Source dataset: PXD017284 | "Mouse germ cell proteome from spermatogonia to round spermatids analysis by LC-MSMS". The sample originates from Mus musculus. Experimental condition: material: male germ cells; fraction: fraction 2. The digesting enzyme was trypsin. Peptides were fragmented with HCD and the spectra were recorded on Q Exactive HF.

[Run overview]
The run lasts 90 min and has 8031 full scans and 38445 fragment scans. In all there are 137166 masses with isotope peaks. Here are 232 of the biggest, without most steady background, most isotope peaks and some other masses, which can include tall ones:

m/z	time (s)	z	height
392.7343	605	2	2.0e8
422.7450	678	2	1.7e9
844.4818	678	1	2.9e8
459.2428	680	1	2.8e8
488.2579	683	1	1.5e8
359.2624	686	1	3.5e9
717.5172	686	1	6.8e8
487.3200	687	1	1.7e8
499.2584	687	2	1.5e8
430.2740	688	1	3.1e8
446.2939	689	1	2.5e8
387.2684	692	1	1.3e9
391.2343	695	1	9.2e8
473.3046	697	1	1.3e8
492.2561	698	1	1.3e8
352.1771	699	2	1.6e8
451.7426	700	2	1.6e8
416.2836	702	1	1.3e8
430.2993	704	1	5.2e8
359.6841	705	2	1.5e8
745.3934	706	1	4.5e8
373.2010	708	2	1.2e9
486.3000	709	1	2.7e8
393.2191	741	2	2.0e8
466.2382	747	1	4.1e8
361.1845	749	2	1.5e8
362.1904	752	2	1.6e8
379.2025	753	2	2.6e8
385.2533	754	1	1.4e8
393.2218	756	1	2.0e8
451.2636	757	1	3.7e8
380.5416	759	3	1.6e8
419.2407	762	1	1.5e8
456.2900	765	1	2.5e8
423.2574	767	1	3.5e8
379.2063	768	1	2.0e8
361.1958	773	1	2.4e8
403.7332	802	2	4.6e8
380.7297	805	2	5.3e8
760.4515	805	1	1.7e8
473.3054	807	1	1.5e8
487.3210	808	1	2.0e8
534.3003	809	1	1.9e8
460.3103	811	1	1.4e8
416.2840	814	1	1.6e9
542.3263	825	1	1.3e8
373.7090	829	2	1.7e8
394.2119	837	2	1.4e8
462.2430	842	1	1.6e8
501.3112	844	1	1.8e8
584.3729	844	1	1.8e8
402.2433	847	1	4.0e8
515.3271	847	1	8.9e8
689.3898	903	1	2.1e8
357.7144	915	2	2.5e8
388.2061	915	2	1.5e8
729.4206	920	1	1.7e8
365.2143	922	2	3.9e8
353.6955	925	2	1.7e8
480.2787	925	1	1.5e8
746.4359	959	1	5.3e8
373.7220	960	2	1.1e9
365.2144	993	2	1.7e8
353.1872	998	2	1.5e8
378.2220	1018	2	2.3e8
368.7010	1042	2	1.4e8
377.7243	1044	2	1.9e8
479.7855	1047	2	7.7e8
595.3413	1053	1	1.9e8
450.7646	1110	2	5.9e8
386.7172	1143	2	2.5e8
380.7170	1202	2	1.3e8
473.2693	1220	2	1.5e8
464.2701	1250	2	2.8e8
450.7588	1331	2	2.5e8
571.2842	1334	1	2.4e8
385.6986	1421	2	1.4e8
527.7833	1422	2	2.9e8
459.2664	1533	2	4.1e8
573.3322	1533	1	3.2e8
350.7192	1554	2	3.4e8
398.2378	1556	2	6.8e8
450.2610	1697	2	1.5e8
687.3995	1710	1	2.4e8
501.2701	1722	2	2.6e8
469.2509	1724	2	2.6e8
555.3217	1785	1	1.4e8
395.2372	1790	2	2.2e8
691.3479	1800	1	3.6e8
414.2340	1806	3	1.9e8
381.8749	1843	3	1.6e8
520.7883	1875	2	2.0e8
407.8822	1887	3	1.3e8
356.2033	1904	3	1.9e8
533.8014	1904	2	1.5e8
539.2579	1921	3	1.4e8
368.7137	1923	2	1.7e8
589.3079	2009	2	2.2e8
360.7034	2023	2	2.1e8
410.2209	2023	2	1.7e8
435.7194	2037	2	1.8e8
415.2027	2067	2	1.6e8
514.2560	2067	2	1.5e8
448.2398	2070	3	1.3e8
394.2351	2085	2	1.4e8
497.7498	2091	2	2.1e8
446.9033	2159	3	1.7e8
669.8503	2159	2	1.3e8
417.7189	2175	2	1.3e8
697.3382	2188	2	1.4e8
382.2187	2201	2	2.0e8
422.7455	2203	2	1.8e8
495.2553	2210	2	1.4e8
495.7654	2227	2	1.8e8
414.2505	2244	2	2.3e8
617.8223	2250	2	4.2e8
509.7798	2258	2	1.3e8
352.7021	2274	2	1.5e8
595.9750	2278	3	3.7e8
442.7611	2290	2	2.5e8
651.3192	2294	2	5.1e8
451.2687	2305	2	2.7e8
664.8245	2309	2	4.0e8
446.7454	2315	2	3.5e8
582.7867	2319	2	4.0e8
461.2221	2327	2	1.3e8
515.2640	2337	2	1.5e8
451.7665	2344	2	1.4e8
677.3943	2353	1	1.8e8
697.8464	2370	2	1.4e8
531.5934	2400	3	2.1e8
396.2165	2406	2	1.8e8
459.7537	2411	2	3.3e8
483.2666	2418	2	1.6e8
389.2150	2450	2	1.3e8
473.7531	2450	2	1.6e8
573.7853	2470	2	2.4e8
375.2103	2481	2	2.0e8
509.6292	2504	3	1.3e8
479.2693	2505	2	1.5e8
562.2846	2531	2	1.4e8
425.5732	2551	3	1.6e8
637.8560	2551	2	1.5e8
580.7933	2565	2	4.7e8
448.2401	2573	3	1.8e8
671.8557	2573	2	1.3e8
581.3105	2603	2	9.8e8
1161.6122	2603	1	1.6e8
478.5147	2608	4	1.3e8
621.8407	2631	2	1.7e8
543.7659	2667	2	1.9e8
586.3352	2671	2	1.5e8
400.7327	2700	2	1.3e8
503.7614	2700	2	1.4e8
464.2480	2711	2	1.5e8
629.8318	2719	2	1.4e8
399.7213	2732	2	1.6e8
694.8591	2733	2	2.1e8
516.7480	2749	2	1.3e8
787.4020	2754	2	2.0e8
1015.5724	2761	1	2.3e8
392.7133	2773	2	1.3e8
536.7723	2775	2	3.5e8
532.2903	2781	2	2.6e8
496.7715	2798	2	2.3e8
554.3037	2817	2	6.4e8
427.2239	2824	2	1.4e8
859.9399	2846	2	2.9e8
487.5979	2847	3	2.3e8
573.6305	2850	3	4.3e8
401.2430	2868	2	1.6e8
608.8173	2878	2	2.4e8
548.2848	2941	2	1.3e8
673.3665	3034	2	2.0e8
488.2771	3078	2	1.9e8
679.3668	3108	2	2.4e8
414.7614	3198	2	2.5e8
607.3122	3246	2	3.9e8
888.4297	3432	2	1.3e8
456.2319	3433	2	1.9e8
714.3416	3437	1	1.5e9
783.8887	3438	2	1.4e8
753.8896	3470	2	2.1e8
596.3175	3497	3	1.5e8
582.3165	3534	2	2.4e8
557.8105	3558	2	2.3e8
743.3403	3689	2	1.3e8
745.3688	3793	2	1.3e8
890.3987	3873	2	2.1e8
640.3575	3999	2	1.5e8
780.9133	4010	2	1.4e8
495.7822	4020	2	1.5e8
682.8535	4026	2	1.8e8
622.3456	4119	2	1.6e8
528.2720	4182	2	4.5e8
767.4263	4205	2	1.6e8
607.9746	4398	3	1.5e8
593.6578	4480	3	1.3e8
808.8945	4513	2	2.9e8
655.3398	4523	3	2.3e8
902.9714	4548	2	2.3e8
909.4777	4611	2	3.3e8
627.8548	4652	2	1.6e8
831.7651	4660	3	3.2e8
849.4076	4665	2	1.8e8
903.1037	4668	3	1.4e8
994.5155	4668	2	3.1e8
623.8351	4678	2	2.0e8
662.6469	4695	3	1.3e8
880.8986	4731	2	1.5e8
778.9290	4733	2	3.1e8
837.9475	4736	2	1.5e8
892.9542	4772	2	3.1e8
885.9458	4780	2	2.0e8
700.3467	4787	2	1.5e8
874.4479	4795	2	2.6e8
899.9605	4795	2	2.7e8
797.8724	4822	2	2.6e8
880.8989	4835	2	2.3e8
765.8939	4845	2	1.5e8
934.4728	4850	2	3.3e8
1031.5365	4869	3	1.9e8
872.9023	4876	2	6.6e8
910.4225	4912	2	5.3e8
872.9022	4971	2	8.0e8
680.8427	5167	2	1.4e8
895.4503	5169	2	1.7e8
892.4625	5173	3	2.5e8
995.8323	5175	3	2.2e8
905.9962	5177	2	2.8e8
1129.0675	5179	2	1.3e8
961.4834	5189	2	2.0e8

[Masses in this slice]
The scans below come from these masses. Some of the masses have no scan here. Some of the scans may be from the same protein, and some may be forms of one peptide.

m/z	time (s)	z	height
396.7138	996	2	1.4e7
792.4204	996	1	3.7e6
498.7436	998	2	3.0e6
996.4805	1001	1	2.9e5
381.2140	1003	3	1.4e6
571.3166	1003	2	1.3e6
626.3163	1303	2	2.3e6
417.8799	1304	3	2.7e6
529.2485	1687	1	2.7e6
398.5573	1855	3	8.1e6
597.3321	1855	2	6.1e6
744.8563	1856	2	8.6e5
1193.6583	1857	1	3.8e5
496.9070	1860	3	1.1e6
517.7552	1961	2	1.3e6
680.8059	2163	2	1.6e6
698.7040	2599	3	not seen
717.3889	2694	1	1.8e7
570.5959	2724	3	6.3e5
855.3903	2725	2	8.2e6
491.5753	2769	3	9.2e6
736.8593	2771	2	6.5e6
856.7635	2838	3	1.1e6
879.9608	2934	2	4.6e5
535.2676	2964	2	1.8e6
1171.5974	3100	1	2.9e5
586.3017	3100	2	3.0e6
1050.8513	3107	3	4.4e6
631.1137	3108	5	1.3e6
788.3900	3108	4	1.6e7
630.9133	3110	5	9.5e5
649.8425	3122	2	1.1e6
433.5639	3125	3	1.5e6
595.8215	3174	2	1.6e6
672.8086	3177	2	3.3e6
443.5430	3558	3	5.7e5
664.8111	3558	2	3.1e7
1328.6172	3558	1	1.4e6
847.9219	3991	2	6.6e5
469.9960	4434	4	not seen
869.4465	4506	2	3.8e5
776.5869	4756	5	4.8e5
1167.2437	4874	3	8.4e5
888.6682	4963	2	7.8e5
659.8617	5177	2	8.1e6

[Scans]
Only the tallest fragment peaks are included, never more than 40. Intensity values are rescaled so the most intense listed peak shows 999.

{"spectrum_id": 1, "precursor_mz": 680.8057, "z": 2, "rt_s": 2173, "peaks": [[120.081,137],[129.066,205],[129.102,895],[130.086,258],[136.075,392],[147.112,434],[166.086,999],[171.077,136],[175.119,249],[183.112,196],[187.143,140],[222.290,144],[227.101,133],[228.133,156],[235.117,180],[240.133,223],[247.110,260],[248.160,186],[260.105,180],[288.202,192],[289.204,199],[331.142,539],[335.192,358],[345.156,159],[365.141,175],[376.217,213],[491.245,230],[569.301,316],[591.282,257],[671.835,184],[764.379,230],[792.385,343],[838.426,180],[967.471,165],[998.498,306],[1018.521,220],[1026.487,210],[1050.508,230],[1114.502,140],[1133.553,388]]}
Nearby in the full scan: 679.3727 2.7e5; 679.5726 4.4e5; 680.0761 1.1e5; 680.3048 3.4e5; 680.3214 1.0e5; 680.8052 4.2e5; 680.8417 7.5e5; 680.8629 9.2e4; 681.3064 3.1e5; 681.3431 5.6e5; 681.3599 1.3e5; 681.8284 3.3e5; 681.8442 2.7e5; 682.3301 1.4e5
Peptide: VM(+15.99)M(+15.99)ESFIDTQK (0.99)
Fragment annotation:
| m/z | ion |
|---|---|
| 120.08 | imm(F) |
| 129.10 | y1-18 |
| 130.09 | y1-17 |
| 147.11 | y1 |
| 183.11 | b2-64 |
| 247.11 | b2 |
| 376.22 | y3 |
| 491.25 | y4 |
| 838.43 | y7 |
| 967.47 | y8 |
| 1050.51 | y9-64 |
| 1114.50 | y9 |

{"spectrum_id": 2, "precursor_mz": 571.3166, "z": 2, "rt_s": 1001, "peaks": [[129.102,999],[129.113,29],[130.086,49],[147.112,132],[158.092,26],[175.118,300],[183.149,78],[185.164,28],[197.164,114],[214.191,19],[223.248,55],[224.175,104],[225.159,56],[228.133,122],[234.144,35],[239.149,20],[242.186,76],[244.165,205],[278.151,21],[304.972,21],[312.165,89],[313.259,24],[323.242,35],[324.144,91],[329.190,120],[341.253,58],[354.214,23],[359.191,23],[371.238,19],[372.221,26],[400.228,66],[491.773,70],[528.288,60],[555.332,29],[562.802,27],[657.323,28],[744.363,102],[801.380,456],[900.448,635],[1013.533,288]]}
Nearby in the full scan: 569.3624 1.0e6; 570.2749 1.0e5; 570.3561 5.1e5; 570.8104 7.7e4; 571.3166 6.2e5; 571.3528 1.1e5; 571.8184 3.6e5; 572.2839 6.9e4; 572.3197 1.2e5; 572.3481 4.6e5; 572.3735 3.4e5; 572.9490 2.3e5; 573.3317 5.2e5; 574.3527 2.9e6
Peptide: KLVGSEQAPGR (0.99)
Fragment annotation:
| m/z | ion |
|---|---|
| 129.11 | imm(R) |
| 158.09 | y1-17 |
| 175.12 | y1 |
| 214.19 | a2 |
| 224.18 | b2-18 |
| 225.16 | b2-17 |
| 242.19 | b2 |
| 312.17 | y3-17 |
| 313.26 | a3 |
| 323.24 | b3-18 |
| 329.19 | y3 |
| 341.25 | b3 |
| 400.23 | y4 |
| 528.29 | y5 |
| 562.80 | prec-17^2 |
| 657.32 | y6 |
| 744.36 | y7 |
| 801.38 | y8 |
| 900.45 | y9 |
| 1013.53 | y10 |

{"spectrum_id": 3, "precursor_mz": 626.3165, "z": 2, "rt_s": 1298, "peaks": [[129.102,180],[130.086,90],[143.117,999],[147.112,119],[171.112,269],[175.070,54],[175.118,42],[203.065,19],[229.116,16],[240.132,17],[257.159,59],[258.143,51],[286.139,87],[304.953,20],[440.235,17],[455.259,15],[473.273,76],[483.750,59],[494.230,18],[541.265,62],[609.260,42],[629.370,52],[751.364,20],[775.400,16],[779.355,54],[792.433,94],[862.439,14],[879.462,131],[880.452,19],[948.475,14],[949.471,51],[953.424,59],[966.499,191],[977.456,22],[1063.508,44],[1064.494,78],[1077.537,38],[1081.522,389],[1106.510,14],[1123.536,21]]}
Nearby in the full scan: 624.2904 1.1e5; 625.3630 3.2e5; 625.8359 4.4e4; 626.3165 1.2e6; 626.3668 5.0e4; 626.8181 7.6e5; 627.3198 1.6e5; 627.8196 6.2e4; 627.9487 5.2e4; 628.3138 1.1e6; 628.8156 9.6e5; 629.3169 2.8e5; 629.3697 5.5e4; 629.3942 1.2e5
Peptide: GIDSSYRPTQK (0.99)
Fragment annotation:
| m/z | ion |
|---|---|
| 129.10 | y1-18 |
| 130.09 | y1-17 |
| 143.12 | a2 |
| 147.11 | y1 |
| 171.11 | b2 |
| 175.07 | internal-SS |
| 203.07 | internal-DS |
| 229.12 | internal-ID |
| 257.16 | y2-18 |
| 258.14 | a3 |
| 286.14 | b3 |
| 440.24 | y7^2 |
| 455.26 | y4-18 |
| 473.27 | y4 |
| 483.75 | y8^2 |
| 494.23 | internal-SSYR |
| 541.27 | y9^2 |
| 629.37 | y5 |
| 775.40 | y6-17 |
| 792.43 | y6 |
| 862.44 | y7-17 |
| 879.46 | y7 |
| 949.47 | y8-17 |
| 966.50 | y8 |
| 977.46 | b9 |
| 1063.51 | y9-18 |
| 1064.49 | y9-17 |
| 1081.52 | y9 |

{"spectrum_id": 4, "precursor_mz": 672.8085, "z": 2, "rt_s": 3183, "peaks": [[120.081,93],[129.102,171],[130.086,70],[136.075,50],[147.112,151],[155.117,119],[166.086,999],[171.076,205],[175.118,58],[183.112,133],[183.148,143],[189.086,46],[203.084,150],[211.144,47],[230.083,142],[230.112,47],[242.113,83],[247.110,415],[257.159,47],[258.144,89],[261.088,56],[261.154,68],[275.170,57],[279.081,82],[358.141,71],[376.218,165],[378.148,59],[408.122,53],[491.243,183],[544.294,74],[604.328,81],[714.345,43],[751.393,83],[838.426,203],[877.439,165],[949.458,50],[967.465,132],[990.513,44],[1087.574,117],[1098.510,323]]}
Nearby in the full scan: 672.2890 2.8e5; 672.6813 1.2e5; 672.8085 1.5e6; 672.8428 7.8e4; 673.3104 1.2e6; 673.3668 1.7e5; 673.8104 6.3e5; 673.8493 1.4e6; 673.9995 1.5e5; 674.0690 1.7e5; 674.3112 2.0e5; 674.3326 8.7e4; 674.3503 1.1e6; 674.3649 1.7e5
Compared with scan 1, the neutral mass is about 15.99 Da lighter. The peaks in common include that scan's b2, y1, y3, y4, y7 and y8. Shifted by that mass: that scan's y9 to 1098.51.
Peptide: VM(+15.99)MESFIDTQK (0.99)
Fragment annotation:
| m/z | ion |
|---|---|
| 120.08 | imm(F) |
| 129.10 | y1-18 |
| 130.09 | y1-17 |
| 147.11 | y1 |
| 183.11 | b2-64 |
| 230.11 | internal-TQ |
| 247.11 | b2 |
| 257.16 | y2-18 |
| 258.14 | y2-17 |
| 261.09 | internal-ME |
| 275.17 | y2 |
| 279.08 | internal-M(+15.99)M |
| 376.22 | y3 |
| 378.15 | b3 |
| 408.12 | internal-M(+15.99)ME |
| 491.24 | y4 |
| 604.33 | y5 |
| 751.39 | y6 |
| 838.43 | y7 |
| 949.46 | y8-18 |
| 967.47 | y8 |
| 1098.51 | y9 |

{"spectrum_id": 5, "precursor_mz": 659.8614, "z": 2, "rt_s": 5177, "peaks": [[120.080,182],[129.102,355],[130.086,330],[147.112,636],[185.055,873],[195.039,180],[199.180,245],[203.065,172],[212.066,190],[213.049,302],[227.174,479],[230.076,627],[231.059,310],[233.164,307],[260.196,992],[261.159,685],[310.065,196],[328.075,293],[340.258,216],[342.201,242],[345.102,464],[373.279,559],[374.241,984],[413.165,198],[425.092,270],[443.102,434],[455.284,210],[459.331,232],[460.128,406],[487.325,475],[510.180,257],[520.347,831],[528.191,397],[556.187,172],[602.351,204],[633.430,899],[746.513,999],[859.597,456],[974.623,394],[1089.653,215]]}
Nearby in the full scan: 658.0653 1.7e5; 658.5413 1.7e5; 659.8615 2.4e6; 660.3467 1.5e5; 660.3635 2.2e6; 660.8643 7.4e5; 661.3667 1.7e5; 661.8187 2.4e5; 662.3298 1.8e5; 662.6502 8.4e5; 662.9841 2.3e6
Peptide: DNN(+0.98)DLLLFILK (0.98)
Fragment annotation:
| m/z | ion |
|---|---|
| 120.08 | imm(F) |
| 129.10 | y1-18 |
| 130.09 | y1-17 |
| 147.11 | y1 |
| 199.18 | internal-LL-28 |
| 203.07 | internal-N(+0.98)D-28 |
| 212.07 | b2-18 |
| 213.05 | b2-17 |
| 227.17 | internal-LL |
| 230.08 | b2 |
| 231.06 | internal-N(+0.98)D |
| 233.16 | internal-LF-28 |
| 260.20 | y2 |
| 261.16 | internal-LF |
| 328.08 | b3-17 |
| 340.26 | internal-LLL |
| 342.20 | internal-DLL |
| 345.10 | b3 |
| 373.28 | y3 |
| 374.24 | internal-LLF |
| 443.10 | b4-17 |
| 455.28 | internal-DLLL |
| 460.13 | b4 |
| 487.33 | internal-LLLF |
| 520.35 | y4 |
| 556.19 | b5-17 |
| 602.35 | y10^2 |
| 633.43 | y5 |
| 746.51 | y6 |
| 859.60 | y7 |
| 974.62 | y8 |
| 1089.65 | y9 |

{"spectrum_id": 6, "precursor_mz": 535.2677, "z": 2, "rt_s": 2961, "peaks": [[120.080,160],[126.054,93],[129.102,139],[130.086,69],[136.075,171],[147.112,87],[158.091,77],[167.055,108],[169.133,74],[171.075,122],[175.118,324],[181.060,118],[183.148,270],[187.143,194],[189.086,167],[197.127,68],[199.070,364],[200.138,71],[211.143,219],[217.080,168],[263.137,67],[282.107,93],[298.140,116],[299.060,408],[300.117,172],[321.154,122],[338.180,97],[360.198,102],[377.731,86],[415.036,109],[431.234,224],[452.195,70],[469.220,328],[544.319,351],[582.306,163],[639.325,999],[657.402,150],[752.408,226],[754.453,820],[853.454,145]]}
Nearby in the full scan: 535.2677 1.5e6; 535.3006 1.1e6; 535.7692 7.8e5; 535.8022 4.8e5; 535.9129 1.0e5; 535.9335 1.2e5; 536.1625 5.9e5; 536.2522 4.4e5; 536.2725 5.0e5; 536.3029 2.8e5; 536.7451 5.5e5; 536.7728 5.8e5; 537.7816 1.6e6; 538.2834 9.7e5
Peptide: ESTLGIMYR (0.99)
Fragment annotation:
| m/z | ion |
|---|---|
| 136.08 | imm(Y) |
| 158.09 | y1-17 |
| 175.12 | y1 |
| 189.09 | a2 |
| 199.07 | b2-18 |
| 217.08 | b2 |
| 300.12 | b3-18 |
| 321.15 | y2-17 |
| 338.18 | y2 |
| 452.20 | y3-17 |
| 469.22 | y3 |
| 582.31 | y4 |
| 639.33 | y5 |
| 752.41 | y6 |
| 853.45 | y7 |

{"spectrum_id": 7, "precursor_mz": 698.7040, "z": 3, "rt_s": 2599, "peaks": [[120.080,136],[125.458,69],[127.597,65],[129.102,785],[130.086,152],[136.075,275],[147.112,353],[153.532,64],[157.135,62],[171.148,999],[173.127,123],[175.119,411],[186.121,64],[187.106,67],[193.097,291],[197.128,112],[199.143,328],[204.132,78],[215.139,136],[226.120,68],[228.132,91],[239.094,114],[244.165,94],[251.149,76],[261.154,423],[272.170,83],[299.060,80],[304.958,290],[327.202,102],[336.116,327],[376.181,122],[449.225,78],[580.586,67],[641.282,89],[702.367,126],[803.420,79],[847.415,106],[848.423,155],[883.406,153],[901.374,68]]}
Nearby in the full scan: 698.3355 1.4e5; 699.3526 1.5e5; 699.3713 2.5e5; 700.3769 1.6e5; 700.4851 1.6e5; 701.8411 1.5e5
Peptide: VVSISSEHLEPITPTKN(+0.98)NK (0.70) or VVSISSEHLEPITPTKNN(+0.98)K (0.20)
These differ only in where the modification sits.
Fragment annotation for the first candidate:
| m/z | ion |
|---|---|
| 129.10 | y1-18 |
| 130.09 | y1-17 |
| 147.11 | y1 |
| 171.15 | a2 |
| 199.14 | b2 |
| 261.15 | y2 |
| 327.20 | internal-PTK |
| 376.18 | y3 |
| 702.37 | b7 |
| 803.42 | y7 |
| 848.42 | y15^2 |

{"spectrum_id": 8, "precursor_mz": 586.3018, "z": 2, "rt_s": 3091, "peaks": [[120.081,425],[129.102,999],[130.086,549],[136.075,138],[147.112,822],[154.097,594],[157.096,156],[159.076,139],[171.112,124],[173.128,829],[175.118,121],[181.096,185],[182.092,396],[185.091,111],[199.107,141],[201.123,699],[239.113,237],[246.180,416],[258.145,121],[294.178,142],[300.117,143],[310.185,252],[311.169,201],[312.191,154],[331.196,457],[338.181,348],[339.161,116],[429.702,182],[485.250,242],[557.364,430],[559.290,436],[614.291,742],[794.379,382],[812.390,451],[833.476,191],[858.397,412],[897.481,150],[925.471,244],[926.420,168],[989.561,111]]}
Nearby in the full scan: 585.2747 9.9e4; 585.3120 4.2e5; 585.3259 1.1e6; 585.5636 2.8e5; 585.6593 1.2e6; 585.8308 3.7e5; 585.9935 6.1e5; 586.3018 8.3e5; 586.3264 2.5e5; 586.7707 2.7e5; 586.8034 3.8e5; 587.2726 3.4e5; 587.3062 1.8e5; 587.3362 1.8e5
Peptide: SLLPSDPMPSK (0.99)
Fragment annotation:
| m/z | ion |
|---|---|
| 129.10 | y1-18 |
| 130.09 | y1-17 |
| 147.11 | y1 |
| 173.13 | a2 |
| 201.12 | b2 |
| 300.12 | internal-PSD |
| 331.20 | y3 |
| 429.70 | y8^2 |
| 559.29 | y5 |
| 858.40 | y8 |

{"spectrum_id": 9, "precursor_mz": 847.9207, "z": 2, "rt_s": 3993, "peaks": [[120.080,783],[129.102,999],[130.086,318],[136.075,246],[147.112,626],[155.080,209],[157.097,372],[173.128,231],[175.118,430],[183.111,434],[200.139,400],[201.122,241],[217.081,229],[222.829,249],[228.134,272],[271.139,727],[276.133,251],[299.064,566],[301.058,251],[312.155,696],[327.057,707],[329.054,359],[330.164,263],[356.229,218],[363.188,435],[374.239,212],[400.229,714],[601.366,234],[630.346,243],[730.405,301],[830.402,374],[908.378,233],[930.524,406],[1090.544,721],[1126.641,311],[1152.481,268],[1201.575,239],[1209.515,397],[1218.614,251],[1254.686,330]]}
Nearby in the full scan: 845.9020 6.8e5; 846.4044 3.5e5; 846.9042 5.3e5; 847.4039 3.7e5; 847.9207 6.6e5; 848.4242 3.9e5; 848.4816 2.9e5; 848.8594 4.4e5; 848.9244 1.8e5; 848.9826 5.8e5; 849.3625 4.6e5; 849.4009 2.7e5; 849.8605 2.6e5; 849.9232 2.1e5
Peptide: ISEFQC(+57.02)SIENLQVK (0.99)
Fragment annotation:
| m/z | ion |
|---|---|
| 120.08 | imm(F) |
| 129.10 | y1-18 |
| 130.09 | y1-17 |
| 147.11 | y1 |
| 173.13 | a2 |
| 183.11 | b2-18 |
| 201.12 | b2 |
| 312.16 | b3-18 |
| 330.16 | b3 |
| 356.23 | y3-18 |
| 374.24 | y3 |
| 601.37 | y5 |
| 730.41 | y6 |
| 930.52 | y8 |
| 1090.54 | y9 |
| 1201.58 | y10-17 |
| 1218.61 | y10 |

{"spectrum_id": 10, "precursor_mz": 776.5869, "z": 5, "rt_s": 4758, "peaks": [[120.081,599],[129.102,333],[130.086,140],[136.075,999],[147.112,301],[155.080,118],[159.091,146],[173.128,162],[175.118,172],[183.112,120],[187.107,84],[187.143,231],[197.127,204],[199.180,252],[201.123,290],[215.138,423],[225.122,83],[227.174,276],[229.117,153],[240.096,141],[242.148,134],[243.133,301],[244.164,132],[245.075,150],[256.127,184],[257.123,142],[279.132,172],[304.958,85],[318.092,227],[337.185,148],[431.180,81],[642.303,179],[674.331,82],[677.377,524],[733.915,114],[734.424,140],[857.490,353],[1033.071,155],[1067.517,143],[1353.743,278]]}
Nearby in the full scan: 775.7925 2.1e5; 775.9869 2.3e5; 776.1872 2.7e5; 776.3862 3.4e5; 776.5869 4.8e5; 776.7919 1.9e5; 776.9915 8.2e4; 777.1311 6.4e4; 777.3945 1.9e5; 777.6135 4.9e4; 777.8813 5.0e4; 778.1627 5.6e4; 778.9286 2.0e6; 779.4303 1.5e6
Peptide: SSVGETVYGGSDELSDDITQQQLLPGVKDPNLWTVK with an M+3 precursor (0.60)
Fragment annotation:
| m/z | ion |
|---|---|
| 129.10 | y1-18 |
| 130.09 | y1-17 |
| 136.08 | imm(Y) |
| 147.11 | y1 |
| 159.09 | imm(W) |
| 256.13 | b3-18 |
| 318.09 | internal-SDD |
| 642.30 | b7-18 |
| 677.38 | y12^2 |
| 733.92 | y13^2 |
| 857.49 | y7 |
| 1033.07 | y18^2 |
| 1353.74 | y12 |

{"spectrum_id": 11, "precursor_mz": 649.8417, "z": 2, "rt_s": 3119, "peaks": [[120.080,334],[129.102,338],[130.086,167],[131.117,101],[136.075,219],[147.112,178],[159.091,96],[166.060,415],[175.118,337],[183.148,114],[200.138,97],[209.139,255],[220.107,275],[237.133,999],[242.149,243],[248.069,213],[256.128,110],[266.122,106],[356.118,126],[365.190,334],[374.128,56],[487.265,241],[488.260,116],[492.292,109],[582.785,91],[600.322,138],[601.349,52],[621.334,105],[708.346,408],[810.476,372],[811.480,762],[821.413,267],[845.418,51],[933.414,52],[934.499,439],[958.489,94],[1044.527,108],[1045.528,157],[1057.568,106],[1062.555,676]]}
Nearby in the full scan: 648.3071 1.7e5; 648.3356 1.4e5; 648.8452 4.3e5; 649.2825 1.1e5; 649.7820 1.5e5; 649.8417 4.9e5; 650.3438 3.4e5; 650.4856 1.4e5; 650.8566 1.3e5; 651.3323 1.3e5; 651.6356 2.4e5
Peptide: VHQLAEEFGLR (0.99)
Fragment annotation:
| m/z | ion |
|---|---|
| 120.08 | imm(F) |
| 175.12 | y1 |
| 209.14 | a2 |
| 237.13 | b2 |
| 242.15 | internal-QL |
| 266.12 | internal-HQ |
| 365.19 | b3 |
| 492.29 | y4 |
| 621.33 | y5 |
| 821.41 | y7 |
| 934.50 | y8 |
| 1045.53 | y9-17 |
| 1062.56 | y9 |

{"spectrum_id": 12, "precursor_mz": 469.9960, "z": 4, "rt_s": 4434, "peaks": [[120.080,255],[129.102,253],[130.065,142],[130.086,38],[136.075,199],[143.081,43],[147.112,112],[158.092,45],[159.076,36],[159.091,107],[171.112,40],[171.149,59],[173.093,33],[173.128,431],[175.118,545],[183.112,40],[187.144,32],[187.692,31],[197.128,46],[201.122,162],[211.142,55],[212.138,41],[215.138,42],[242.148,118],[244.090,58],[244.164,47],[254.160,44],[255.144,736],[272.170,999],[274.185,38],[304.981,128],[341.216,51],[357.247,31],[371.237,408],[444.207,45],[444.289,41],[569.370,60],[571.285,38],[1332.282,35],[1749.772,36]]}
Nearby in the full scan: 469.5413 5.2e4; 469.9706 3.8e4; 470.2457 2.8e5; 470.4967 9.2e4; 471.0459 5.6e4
Peptide: not identified

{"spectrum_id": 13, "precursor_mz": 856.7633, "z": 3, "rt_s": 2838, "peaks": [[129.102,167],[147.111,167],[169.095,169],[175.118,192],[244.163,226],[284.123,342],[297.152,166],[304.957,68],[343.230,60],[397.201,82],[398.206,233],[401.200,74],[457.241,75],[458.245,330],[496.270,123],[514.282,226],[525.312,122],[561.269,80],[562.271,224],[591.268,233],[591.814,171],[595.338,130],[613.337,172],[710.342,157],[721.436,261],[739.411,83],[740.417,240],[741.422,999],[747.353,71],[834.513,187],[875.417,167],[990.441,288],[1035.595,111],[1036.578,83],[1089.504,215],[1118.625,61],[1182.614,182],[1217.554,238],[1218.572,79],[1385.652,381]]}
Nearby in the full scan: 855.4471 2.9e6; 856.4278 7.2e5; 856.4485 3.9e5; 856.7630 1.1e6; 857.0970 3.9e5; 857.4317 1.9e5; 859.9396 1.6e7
Peptide: RLPASPVISNM(+15.99)PAQVDQGVATEDR with an M+1 precursor (0.99)
Fragment annotation:
| m/z | ion |
|---|---|
| 175.12 | y1 |
| 297.15 | internal-PAQ |
| 401.20 | internal-VATE |
| 525.31 | b5 |
| 591.27 | y5 |
| 591.81 | b11^2 |
| 721.44 | b7 |
| 747.35 | y7 |
| 834.51 | b8 |
| 875.42 | y8 |
| 990.44 | y9 |
| 1035.60 | b10 |
| 1089.50 | y10 |
| 1118.63 | b11-64 |
| 1182.61 | b11 |
| 1217.55 | y11 |
| 1385.65 | y13 |

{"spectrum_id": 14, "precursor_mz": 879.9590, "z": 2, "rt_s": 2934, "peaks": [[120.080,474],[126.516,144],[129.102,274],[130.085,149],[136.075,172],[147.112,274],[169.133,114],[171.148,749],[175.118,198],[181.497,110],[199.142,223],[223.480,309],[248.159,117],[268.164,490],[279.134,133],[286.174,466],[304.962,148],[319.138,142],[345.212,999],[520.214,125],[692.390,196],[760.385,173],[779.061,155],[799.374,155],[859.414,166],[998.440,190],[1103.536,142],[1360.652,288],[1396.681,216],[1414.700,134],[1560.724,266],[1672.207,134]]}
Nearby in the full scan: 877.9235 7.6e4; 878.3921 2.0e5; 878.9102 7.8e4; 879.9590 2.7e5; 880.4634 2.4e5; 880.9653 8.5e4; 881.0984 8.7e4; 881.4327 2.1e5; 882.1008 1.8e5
Peptide: VVSISSEHLEPITPTK and a sodium ion in place of a proton (+21.982 Da), position not fixed by the fragments (0.40)
Fragment annotation:
| m/z | ion |
|---|---|
| 129.10 | y1-18 |
| 130.09 | y1-17 |
| 147.11 | y1 |
| 171.15 | a2 |
| 199.14 | b2 |
| 248.16 | y2 |
| 268.16 | b3-18 |
| 286.17 | b3 |
| 345.21 | y3 |
| 1103.54 | b10 |
| 1360.65 | y12 |
| 1396.68 | b13-18 |
| 1414.70 | b13 |

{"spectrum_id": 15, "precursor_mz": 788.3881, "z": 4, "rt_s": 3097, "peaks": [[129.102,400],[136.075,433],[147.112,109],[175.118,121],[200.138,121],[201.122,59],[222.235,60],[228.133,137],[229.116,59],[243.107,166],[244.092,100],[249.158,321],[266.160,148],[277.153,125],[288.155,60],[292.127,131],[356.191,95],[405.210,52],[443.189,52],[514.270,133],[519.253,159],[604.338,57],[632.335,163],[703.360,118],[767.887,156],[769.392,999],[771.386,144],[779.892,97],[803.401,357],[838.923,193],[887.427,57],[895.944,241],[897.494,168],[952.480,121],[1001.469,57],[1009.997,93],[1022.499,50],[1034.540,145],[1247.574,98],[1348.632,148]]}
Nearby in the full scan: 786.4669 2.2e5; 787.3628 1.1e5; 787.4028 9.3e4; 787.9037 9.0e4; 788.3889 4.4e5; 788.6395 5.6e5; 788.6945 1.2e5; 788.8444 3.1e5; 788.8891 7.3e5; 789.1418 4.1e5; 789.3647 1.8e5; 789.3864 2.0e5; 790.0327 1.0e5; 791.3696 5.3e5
Peptide: IYQNIQDGSLDLNAAESGVQHKPSAPQGGR (0.99)
Fragment annotation:
| m/z | ion |
|---|---|
| 136.08 | imm(Y) |
| 175.12 | y1 |
| 200.14 | internal-NI-28 |
| 201.12 | internal-SL |
| 228.13 | internal-NI |
| 229.12 | internal-LD |
| 243.11 | internal-QN |
| 244.09 | internal-QD |
| 249.16 | a2 |
| 266.16 | internal-HK |
| 277.15 | b2 |
| 292.13 | internal-YQ |
| 356.19 | internal-QNI |
| 405.21 | b3 |
| 514.27 | y5 |
| 519.25 | b4 |
| 604.34 | a5 |
| 632.34 | b5 |
| 703.36 | y14^2 |
| 767.89 | y15^2 |
| 769.39 | y8 |
| 803.40 | y16^2 |
| 838.92 | y17^2 |
| 887.43 | y18-17^2 |
| 895.94 | y18^2 |
| 897.49 | y9 |
| 952.48 | y19^2 |
| 1001.47 | b9-18 |
| 1010.00 | y20^2 |
| 1034.54 | y10 |
| 1247.57 | b11 |

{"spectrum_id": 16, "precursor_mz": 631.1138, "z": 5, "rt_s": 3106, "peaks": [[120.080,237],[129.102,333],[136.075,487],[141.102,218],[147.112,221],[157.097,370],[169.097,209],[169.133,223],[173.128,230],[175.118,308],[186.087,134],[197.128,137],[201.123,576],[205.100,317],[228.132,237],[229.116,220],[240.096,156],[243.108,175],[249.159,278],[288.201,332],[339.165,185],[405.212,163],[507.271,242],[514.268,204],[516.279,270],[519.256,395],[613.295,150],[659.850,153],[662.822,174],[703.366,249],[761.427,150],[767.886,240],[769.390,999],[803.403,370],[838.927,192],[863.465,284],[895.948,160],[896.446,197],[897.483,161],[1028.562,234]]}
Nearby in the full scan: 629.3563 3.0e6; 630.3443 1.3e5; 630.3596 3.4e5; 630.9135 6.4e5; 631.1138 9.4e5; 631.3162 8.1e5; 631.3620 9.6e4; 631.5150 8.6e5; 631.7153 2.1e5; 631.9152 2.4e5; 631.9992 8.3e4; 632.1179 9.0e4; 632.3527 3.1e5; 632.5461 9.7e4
Peptide: IYQNIQDGSLDLNAAESGVQHKPSAPQGGR with an M+1 precursor (0.80) or IYQNIQDGSLDLDAAESGVQHKPSAPQGGR (0.10)
Another sequence also explains some of the peaks.
Fragment annotation for the first candidate:
| m/z | ion |
|---|---|
| 129.10 | internal-GV-28 |
| 136.08 | imm(Y) |
| 141.10 | internal-AP-28 |
| 157.10 | internal-GV |
| 169.10 | internal-AP |
| 173.13 | internal-SL-28 |
| 175.12 | y1 |
| 186.09 | internal-NA |
| 201.12 | internal-SL |
| 228.13 | internal-NI |
| 229.12 | internal-LD |
| 243.11 | internal-QN |
| 249.16 | a2 |
| 405.21 | b3 |
| 514.27 | y5 |
| 519.26 | b4 |
| 659.85 | y13^2 |
| 703.37 | y14^2 |
| 767.89 | y15^2 |
| 769.39 | y8 |
| 803.40 | y16^2 |
| 838.93 | y17^2 |
| 895.95 | y18^2 |
| 896.45 | y18^2 13C |
| 897.48 | y9 |

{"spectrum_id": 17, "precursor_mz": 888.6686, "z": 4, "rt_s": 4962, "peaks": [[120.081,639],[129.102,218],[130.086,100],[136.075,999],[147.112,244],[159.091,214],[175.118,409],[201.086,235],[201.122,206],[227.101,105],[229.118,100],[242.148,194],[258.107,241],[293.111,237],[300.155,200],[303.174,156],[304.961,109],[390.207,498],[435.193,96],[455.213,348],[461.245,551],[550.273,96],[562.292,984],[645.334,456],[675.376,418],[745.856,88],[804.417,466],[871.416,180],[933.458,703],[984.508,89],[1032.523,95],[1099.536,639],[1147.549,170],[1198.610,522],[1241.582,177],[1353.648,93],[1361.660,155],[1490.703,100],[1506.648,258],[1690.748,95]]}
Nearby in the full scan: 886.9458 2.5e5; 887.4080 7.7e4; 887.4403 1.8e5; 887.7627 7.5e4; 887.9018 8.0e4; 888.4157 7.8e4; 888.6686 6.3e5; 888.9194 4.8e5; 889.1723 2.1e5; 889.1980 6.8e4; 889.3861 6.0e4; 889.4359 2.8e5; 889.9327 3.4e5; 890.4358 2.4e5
Peptide: DYRPIPELDVYEAEGLALDDEDVEELTASQR with an M+1 precursor (0.99)
Fragment annotation:
| m/z | ion |
|---|---|
| 136.08 | imm(Y) |
| 175.12 | y1 |
| 201.09 | internal-EA |
| 201.12 | internal-LD-28 |
| 227.10 | internal-PE |
| 229.12 | internal-LD |
| 242.15 | internal-GLA |
| 258.11 | internal-AEG |
| 293.11 | internal-YE |
| 300.16 | internal-EGL |
| 303.17 | y2 |
| 390.21 | y3 |
| 435.19 | b3 |
| 455.21 | internal-PELD |
| 461.25 | y4 |
| 550.27 | b9^2 |
| 562.29 | y5 |
| 645.33 | b5 |
| 675.38 | y6 |
| 745.86 | b12^2 |
| 804.42 | y7 |
| 871.42 | b7 |
| 933.46 | y8 |
| 984.51 | b8 |
| 1032.52 | y9 |
| 1099.54 | b9 |
| 1147.55 | y10 |
| 1198.61 | b10 |
| 1361.66 | b11 |
| 1490.70 | b12 |
| 1506.65 | y13 |
| 1690.75 | y15 |

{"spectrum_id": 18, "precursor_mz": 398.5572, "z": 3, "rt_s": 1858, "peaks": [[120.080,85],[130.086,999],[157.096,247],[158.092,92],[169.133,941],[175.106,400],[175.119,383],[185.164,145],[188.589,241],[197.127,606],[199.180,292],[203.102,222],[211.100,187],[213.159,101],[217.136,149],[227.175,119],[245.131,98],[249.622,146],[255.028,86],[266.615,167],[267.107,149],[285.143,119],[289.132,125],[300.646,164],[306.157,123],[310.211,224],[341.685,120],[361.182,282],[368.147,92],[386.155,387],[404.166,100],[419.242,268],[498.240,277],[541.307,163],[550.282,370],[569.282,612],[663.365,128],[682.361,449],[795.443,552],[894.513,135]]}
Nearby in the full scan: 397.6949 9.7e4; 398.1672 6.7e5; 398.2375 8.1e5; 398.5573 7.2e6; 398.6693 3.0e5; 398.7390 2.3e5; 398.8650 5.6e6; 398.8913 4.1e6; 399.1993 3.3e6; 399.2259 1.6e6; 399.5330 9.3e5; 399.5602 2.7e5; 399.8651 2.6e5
Peptide: TTPVLLAHGER (0.99)
Fragment annotation:
| m/z | ion |
|---|---|
| 158.09 | y1-17 |
| 175.11 | a2 |
| 175.12 | y1 |
| 203.10 | b2 |
| 249.62 | y4^2 |
| 285.14 | y5^2 |
| 310.21 | internal-PVL |
| 341.69 | y6^2 |
| 361.18 | y3 |
| 498.24 | y4 |
| 569.28 | y5 |
| 682.36 | y6 |
| 795.44 | y7 |
| 894.51 | y8 |

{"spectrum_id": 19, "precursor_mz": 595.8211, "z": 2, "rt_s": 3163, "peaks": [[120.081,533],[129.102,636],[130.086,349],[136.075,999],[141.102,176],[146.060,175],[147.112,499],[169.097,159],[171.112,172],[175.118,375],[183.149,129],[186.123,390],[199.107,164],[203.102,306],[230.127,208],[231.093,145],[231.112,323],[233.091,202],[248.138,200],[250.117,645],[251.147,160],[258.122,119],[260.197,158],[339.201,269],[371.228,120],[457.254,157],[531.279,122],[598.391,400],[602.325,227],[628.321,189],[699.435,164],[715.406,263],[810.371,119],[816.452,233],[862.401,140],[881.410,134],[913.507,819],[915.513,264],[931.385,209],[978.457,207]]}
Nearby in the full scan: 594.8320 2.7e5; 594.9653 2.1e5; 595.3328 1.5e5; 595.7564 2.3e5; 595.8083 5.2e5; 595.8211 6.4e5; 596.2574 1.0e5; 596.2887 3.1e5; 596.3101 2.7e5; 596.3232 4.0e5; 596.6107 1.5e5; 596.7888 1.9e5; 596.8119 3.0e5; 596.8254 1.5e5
Peptide: QFTDTPLQIK (0.99)
Fragment annotation:
| m/z | ion |
|---|---|
| 120.08 | imm(F) |
| 129.10 | y1-18 |
| 130.09 | y1-17 |
| 147.11 | y1 |
| 248.14 | a2 |
| 258.12 | b2-18 |
| 260.20 | y2 |
| 339.20 | internal-PLQ |
| 371.23 | y3-17 |
| 598.39 | y5 |
| 699.44 | y6 |
| 915.51 | y8 |

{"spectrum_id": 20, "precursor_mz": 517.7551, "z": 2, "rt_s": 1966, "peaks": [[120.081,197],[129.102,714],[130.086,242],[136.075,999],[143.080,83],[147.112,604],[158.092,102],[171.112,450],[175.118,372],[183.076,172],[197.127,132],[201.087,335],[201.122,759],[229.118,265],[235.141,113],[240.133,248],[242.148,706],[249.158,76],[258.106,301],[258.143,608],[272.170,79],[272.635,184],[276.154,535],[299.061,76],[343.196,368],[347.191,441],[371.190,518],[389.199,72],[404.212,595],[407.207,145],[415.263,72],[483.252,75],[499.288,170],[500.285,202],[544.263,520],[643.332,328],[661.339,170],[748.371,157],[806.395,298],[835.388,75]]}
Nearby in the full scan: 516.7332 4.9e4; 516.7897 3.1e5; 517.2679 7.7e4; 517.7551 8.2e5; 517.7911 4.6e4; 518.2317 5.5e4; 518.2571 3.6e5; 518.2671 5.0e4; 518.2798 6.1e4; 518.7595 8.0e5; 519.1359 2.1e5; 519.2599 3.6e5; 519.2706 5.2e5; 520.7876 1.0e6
Peptide: DLYVHTMR (0.99)
Fragment annotation:
| m/z | ion |
|---|---|
| 136.08 | imm(Y) |
| 158.09 | y1-17 |
| 175.12 | y1 |
| 201.12 | a2 |
| 229.12 | b2 |
| 272.64 | y4^2 |
| 389.20 | y3-18 |
| 407.21 | y3 |
| 544.26 | y4 |
| 643.33 | y5 |
| 806.40 | y6 |

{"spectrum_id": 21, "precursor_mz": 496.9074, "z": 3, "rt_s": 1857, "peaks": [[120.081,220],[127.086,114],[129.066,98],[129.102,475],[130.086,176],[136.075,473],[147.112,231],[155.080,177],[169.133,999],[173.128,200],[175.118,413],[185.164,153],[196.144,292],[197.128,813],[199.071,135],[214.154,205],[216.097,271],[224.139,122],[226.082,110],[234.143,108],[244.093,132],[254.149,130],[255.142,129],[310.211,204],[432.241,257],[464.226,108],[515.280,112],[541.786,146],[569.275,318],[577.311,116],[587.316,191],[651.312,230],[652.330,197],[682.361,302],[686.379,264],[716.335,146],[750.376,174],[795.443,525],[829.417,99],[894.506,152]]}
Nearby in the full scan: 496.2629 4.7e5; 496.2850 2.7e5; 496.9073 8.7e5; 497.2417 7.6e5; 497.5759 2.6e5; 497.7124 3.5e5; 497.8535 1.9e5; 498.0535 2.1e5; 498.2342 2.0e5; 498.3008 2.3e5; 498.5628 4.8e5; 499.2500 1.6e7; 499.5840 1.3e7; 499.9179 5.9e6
Peptide: NEYGPVLHM(+15.99)PTSK (0.99)
Fragment annotation:
| m/z | ion |
|---|---|
| 129.10 | y1-18 |
| 130.09 | y1-17 |
| 136.08 | imm(Y) |
| 147.11 | y1 |
| 216.10 | a2 |
| 226.08 | b2-18 |
| 234.14 | y2 |
| 244.09 | b2 |
| 254.15 | internal-GPV |
| 310.21 | internal-PVL |
| 432.24 | y4 |
| 515.28 | y5-64 |
| 541.79 | y10^2 |
| 716.34 | y6 |
| 829.42 | y7 |

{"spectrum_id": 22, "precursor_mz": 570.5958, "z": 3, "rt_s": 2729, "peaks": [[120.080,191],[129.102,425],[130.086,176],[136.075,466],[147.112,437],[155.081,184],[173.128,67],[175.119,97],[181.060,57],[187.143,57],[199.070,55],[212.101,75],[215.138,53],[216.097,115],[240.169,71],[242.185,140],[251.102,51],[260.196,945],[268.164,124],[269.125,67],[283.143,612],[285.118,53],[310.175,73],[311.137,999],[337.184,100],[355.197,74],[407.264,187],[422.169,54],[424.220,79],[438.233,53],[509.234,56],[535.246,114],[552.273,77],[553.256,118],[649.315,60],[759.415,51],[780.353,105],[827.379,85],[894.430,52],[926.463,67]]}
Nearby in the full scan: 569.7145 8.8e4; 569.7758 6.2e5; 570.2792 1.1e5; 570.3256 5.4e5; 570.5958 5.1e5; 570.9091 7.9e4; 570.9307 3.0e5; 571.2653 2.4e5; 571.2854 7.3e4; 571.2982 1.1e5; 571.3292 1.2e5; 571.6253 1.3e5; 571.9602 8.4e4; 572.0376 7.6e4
Peptide: SQPTAMNSIMETGNTK (0.90)
Fragment annotation:
| m/z | ion |
|---|---|
| 129.10 | y1-18 |
| 130.09 | y1-17 |
| 147.11 | y1 |
| 199.07 | b2-17 |
| 216.10 | b2 |
| 649.32 | y6 |
| 780.35 | y7 |

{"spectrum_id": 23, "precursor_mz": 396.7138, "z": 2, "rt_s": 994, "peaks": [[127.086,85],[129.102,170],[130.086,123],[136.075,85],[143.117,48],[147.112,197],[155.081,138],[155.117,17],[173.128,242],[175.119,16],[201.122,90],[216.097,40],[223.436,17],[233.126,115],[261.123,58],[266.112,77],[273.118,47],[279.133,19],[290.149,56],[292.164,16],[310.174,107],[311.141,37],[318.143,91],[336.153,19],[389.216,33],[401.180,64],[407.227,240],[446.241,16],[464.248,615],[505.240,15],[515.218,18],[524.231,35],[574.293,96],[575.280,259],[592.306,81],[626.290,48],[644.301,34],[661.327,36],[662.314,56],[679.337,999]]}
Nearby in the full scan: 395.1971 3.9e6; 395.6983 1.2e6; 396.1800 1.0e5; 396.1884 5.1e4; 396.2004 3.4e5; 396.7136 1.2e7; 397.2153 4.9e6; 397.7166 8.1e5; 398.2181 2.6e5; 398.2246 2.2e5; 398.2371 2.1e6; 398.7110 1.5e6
Peptide: ISQGPYK (0.99)
Fragment annotation:
| m/z | ion |
|---|---|
| 127.09 | internal-GP-28 |
| 129.10 | y1-18 |
| 130.09 | y1-17 |
| 136.08 | imm(Y) |
| 147.11 | y1 |
| 155.08 | internal-GP |
| 173.13 | a2 |
| 201.12 | b2 |
| 216.10 | internal-SQ |
| 233.13 | internal-PY-28 |
| 261.12 | internal-PY |
| 273.12 | internal-SQG |
| 292.16 | y2-18 |
| 310.17 | y2 |
| 318.14 | internal-GPY |
| 389.22 | y3-18 |
| 407.23 | y3 |
| 446.24 | y4-18 |
| 464.25 | y4 |
| 575.28 | y5-17 |
| 592.31 | y5 |
| 661.33 | y6-18 |
| 662.31 | y6-17 |
| 679.34 | y6 |

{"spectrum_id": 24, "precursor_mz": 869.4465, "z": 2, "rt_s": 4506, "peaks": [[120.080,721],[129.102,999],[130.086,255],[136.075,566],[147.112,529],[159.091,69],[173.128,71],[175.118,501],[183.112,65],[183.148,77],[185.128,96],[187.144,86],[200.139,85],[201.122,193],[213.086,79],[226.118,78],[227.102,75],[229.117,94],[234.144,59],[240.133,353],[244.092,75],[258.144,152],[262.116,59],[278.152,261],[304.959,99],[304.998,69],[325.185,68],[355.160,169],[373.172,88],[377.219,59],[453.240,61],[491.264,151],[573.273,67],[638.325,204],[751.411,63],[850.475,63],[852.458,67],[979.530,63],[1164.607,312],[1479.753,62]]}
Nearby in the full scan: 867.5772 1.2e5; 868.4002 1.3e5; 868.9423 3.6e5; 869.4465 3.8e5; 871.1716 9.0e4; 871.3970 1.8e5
Peptide: EKDSLGQEVLFNVMK with an M+1 precursor (0.99)
Fragment annotation:
| m/z | ion |
|---|---|
| 120.08 | imm(F) |
| 129.10 | y1-18 |
| 130.09 | y1-17 |
| 147.11 | y1 |
| 173.13 | internal-SL-28 |
| 183.11 | internal-SL-18 |
| 201.12 | internal-SL |
| 229.12 | internal-EV |
| 240.13 | b2-18 |
| 258.14 | b2 |
| 262.12 | internal-FN |
| 278.15 | y2 |
| 355.16 | b3-18 |
| 373.17 | b3 |
| 377.22 | y3 |
| 491.26 | y4 |
| 638.33 | y5 |
| 751.41 | y6 |
| 850.48 | y7 |
| 979.53 | y8 |
| 1164.61 | y10 |
| 1479.75 | y13 |

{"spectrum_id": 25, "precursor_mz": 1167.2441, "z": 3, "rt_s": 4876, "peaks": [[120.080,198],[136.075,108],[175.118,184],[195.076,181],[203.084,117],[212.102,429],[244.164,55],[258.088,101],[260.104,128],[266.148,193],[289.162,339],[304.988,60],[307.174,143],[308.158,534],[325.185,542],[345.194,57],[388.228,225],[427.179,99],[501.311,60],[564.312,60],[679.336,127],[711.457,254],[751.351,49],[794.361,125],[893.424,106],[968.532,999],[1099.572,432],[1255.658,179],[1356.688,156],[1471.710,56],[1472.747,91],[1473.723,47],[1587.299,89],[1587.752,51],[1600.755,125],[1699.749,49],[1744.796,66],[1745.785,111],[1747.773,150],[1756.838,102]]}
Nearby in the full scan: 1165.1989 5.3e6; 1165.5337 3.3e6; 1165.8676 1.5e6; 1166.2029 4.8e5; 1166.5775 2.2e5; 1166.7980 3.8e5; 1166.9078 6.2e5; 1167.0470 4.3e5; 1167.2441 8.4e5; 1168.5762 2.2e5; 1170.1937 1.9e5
Peptide: NPLPEAEVGKLEESTFGVEDTGVMPC(+57.02)PLLVGGR with an M+2 precursor (0.90)
Fragment annotation:
| m/z | ion |
|---|---|
| 120.08 | imm(F) |
| 175.12 | y1 |
| 195.08 | b2-17 |
| 212.10 | b2 |
| 258.09 | internal-PC(+57.02) |
| 289.16 | y3 |
| 307.17 | b3-18 |
| 308.16 | b3-17 |
| 325.19 | b3 |
| 388.23 | y4 |
| 427.18 | internal-PEAE |
| 501.31 | y5 |
| 711.46 | y7 |
| 751.35 | b7 |
| 968.53 | y9 |
| 1099.57 | y10 |
| 1255.66 | y12 |
| 1356.69 | y13 |
| 1471.71 | y14 |
| 1587.30 | y30^2 |
| 1600.76 | y15 |
| 1756.84 | y17 |

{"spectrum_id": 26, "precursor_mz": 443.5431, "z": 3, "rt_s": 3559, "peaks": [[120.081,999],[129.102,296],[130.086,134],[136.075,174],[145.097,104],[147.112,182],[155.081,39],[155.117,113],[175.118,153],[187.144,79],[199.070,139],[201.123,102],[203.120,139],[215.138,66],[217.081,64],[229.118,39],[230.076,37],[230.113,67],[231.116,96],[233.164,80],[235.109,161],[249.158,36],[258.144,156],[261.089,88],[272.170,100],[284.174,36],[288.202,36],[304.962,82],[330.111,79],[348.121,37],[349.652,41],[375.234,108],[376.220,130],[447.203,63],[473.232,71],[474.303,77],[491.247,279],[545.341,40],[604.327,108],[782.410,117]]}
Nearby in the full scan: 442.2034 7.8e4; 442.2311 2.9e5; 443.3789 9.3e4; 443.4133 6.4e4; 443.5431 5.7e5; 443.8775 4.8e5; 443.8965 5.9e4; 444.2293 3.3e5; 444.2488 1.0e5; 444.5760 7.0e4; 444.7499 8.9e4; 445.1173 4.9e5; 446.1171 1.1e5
Against scan 4, the neutral mass is about 15.99 Da lighter. The peaks in common include that scan's y1, y3, y4 and y5. Moved by the same mass: scan 4's b2 to 231.12.
Peptide: VMMESFIDTQK (0.99)
Fragment annotation:
| m/z | ion |
|---|---|
| 120.08 | imm(F) |
| 129.10 | y1-18 |
| 130.09 | y1-17 |
| 147.11 | y1 |
| 199.07 | internal-ES-18 |
| 201.12 | internal-ID-28 |
| 203.12 | a2 |
| 217.08 | internal-ES |
| 229.12 | internal-ID |
| 230.11 | internal-TQ |
| 231.12 | b2 |
| 235.11 | internal-SF |
| 258.14 | y2-17 |
| 261.09 | internal-ME |
| 330.11 | internal-MES-18 |
| 348.12 | internal-MES |
| 376.22 | y3 |
| 473.23 | y4-18 |
| 491.25 | y4 |
| 604.33 | y5 |

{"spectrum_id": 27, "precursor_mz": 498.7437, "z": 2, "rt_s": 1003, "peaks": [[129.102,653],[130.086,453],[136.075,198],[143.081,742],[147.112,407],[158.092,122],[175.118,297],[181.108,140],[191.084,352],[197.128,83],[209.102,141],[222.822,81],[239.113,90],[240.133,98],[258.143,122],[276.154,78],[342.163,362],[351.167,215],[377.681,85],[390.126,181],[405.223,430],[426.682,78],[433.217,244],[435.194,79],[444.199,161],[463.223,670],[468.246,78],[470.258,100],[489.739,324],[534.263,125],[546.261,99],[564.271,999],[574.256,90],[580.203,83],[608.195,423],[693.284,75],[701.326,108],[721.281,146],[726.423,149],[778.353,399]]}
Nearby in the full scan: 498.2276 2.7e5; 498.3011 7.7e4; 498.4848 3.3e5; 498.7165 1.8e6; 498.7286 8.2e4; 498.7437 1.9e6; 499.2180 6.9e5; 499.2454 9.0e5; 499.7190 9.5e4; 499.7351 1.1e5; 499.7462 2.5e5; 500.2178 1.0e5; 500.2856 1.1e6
Peptide: (-17.03)-QLAHTGSSGR (0.90)
Fragment annotation:
| m/z | ion |
|---|---|
| 158.09 | y1-17 |
| 175.12 | y1 |
| 197.13 | a2 |
| 342.16 | y7-18^2 |
| 351.17 | y7^2 |
| 377.68 | y8-18^2 |
| 405.22 | a4 |
| 433.22 | b4 |
| 463.22 | y5 |
| 489.74 | prec-18^2 |
| 534.26 | b5 |
| 546.26 | y6-18 |
| 564.27 | y6 |
| 574.26 | b6-17 |
| 701.33 | y7 |

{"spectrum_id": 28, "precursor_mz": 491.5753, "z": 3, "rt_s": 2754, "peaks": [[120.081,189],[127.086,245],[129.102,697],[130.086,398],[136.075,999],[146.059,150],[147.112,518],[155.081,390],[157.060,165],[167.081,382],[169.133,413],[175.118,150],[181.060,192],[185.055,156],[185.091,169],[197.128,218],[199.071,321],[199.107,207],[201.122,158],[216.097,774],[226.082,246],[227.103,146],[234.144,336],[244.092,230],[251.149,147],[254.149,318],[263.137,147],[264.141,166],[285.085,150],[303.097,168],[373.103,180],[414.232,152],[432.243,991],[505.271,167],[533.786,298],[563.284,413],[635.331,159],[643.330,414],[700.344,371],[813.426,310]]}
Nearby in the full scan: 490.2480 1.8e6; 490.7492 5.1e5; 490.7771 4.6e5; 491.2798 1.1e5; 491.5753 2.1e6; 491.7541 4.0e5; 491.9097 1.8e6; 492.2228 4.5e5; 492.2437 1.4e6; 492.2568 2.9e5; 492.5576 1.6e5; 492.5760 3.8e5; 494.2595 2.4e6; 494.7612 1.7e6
Against scan 21, the neutral mass is about 16.00 Da lighter. The peaks in common include that scan's b2, y1, y2 and y4. Shifted by that mass, divided by the ion's charge: that scan's y6 to 700.34, y7 to 813.43, y10^2 to 533.79.
Peptide: NEYGPVLHMPTSK (0.99)
Fragment annotation:
| m/z | ion |
|---|---|
| 127.09 | internal-GP-28 |
| 129.10 | y1-18 |
| 130.09 | y1-17 |
| 136.08 | imm(Y) |
| 147.11 | y1 |
| 155.08 | internal-GP |
| 169.13 | internal-PV-28 |
| 197.13 | internal-PV |
| 199.11 | internal-PT |
| 216.10 | a2 |
| 226.08 | b2-18 |
| 234.14 | y2 |
| 244.09 | b2 |
| 251.15 | internal-LH |
| 254.15 | internal-GPV |
| 414.23 | y4-18 |
| 432.24 | y4 |
| 505.27 | y9^2 |
| 533.79 | y10^2 |
| 563.28 | y5 |
| 700.34 | y6 |
| 813.43 | y7 |

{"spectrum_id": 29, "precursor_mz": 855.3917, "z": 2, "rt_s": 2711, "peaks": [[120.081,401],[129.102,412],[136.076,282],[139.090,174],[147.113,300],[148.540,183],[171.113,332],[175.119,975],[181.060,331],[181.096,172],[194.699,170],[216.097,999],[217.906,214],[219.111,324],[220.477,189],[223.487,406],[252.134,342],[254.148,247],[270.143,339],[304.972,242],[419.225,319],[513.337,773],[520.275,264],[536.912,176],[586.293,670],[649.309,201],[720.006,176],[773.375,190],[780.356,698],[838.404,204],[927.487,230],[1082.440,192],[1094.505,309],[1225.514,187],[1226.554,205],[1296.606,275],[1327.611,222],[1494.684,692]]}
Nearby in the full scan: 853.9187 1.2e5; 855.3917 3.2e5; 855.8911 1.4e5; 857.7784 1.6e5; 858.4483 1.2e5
The same neutral mass as scan 22, at another charge and at about the same time. The peaks in common include scan 22's b2, y1, y6 and y7.
Peptide: SQPTAMNSIMETGNTK (0.99)
Fragment annotation:
| m/z | ion |
|---|---|
| 129.10 | y1-18 |
| 147.11 | y1 |
| 216.10 | b2 |
| 252.13 | internal-PTA-18 |
| 270.14 | internal-PTA |
| 419.23 | y4 |
| 520.28 | y5 |
| 649.31 | y6 |
| 780.36 | y7 |
| 1094.51 | y10 |
| 1296.61 | y12 |
| 1494.68 | y14 |

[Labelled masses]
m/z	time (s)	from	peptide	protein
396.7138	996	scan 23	ISQGPYK	Supt5h
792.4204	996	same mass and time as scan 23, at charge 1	ISQGPYK	Supt5h
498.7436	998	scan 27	(-17.03)-QLAHTGSSGR	Sh3bp1
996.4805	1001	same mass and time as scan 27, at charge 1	(-17.03)-QLAHTGSSGR	Sh3bp1
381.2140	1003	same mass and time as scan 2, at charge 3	KLVGSEQAPGR	Rabl6
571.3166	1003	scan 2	KLVGSEQAPGR	Rabl6
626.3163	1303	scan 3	GIDSSYRPTQK	Ints12
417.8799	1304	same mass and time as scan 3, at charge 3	GIDSSYRPTQK	Ints12
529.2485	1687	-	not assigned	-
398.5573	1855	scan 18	TTPVLLAHGER	Psmd2
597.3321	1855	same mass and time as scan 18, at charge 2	TTPVLLAHGER	Psmd2
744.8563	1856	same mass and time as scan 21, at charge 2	NEYGPVLHM(+15.99)PTSK	Plrg1
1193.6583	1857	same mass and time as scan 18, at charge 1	TTPVLLAHGER	Psmd2
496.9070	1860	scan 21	NEYGPVLHM(+15.99)PTSK	Plrg1
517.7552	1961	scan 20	DLYVHTMR	Ints8
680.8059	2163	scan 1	VM(+15.99)M(+15.99)ESFIDTQK	Mcm2
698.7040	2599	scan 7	VVSISSEHLEPITPTKN(+0.98)NK (site uncertain)	Supt5h
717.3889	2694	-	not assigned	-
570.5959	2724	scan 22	SQPTAMNSIMETGNTK	Plrg1
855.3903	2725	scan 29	SQPTAMNSIMETGNTK	Plrg1
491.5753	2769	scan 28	NEYGPVLHMPTSK	Plrg1
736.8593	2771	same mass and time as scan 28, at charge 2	NEYGPVLHMPTSK	Plrg1
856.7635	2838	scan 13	RLPASPVISNM(+15.99)PAQVDQGVATEDR with an M+1 precursor	Sh3bp1
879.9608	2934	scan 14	VVSISSEHLEPITPTK plus a sodium ion in place of a proton (+21.982 Da), site not determined (only a guess)	Supt5h, if the peptide is right
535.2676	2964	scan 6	ESTLGIMYR	Ints8
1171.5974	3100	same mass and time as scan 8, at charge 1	SLLPSDPMPSK	Rabl6
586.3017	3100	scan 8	SLLPSDPMPSK	Rabl6
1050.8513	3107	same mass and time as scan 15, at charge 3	IYQNIQDGSLDLNAAESGVQHKPSAPQGGR	Rab14
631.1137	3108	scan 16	IYQNIQDGSLDLNAAESGVQHKPSAPQGGR with an M+1 precursor (uncertain)	Rab14, if the peptide is right
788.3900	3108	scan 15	IYQNIQDGSLDLNAAESGVQHKPSAPQGGR	Rab14
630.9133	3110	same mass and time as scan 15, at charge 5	IYQNIQDGSLDLNAAESGVQHKPSAPQGGR	Rab14
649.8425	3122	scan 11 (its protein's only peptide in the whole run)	VHQLAEEFGLR	Ighmbp2 (rests on one peptide)
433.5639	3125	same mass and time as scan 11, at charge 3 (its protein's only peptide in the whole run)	VHQLAEEFGLR	Ighmbp2 (rests on one peptide)
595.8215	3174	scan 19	QFTDTPLQIK	Supt5h
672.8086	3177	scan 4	VM(+15.99)MESFIDTQK	Mcm2
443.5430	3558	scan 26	VMMESFIDTQK	Mcm2
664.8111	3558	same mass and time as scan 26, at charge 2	VMMESFIDTQK	Mcm2
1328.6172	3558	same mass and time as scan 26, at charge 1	VMMESFIDTQK	Mcm2
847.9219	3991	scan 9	ISEFQC(+57.02)SIENLQVK	Vav2
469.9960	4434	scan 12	not assigned	-
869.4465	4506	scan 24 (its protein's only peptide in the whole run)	EKDSLGQEVLFNVMK with an M+1 precursor	Evi5 (rests on one peptide)
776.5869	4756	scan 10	SSVGETVYGGSDELSDDITQQQLLPGVKDPNLWTVK with an M+3 precursor (uncertain)	Supt5h, if the peptide is right
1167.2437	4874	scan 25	NPLPEAEVGKLEESTFGVEDTGVMPC(+57.02)PLLVGGR with an M+2 precursor	Sfswap
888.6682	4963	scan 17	DYRPIPELDVYEAEGLALDDEDVEELTASQR with an M+1 precursor	Mcm2
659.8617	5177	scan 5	DNN(+0.98)DLLLFILK	Mcm2

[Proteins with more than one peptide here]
- Scans 1, 4, 5, 17 and 26: 3 peptides of DNA replication licensing factor MCM2 (Mcm2, P97310). These scans cover residues 80-110, 797-807 and 827-837 of its 904 residues.
- Scans 2 and 8: 2 peptides of Rab-like protein 6 (Rabl6, Q5U3K5). These scans cover residues 7-17 and 467-477 of its 725 residues.
- Scans 6 and 20: 2 peptides of Integrator complex subunit 8 (Ints8, Q80V86). These scans cover residues 211-218 and 746-754 of its 995 residues.
- Scans 7, 19 and 23: 3 peptides of Transcription elongation factor SPT5 (Supt5h, O55201). These scans cover residues 202-211, 706-712 and 1016-1034 of its 1082 residues. Scans 10 and 14 may belong here too.
- Scans 13 and 27: 2 peptides of SH3 domain-binding protein 1 (Sh3bp1, P55194). These scans cover residues 11-20 and 628-651 of its 680 residues.
- Scans 21, 22, 28 and 29: 2 peptides of Pleiotropic regulator 1 (Plrg1, Q922V4). These scans cover residues 50-62 and 157-172 of its 513 residues.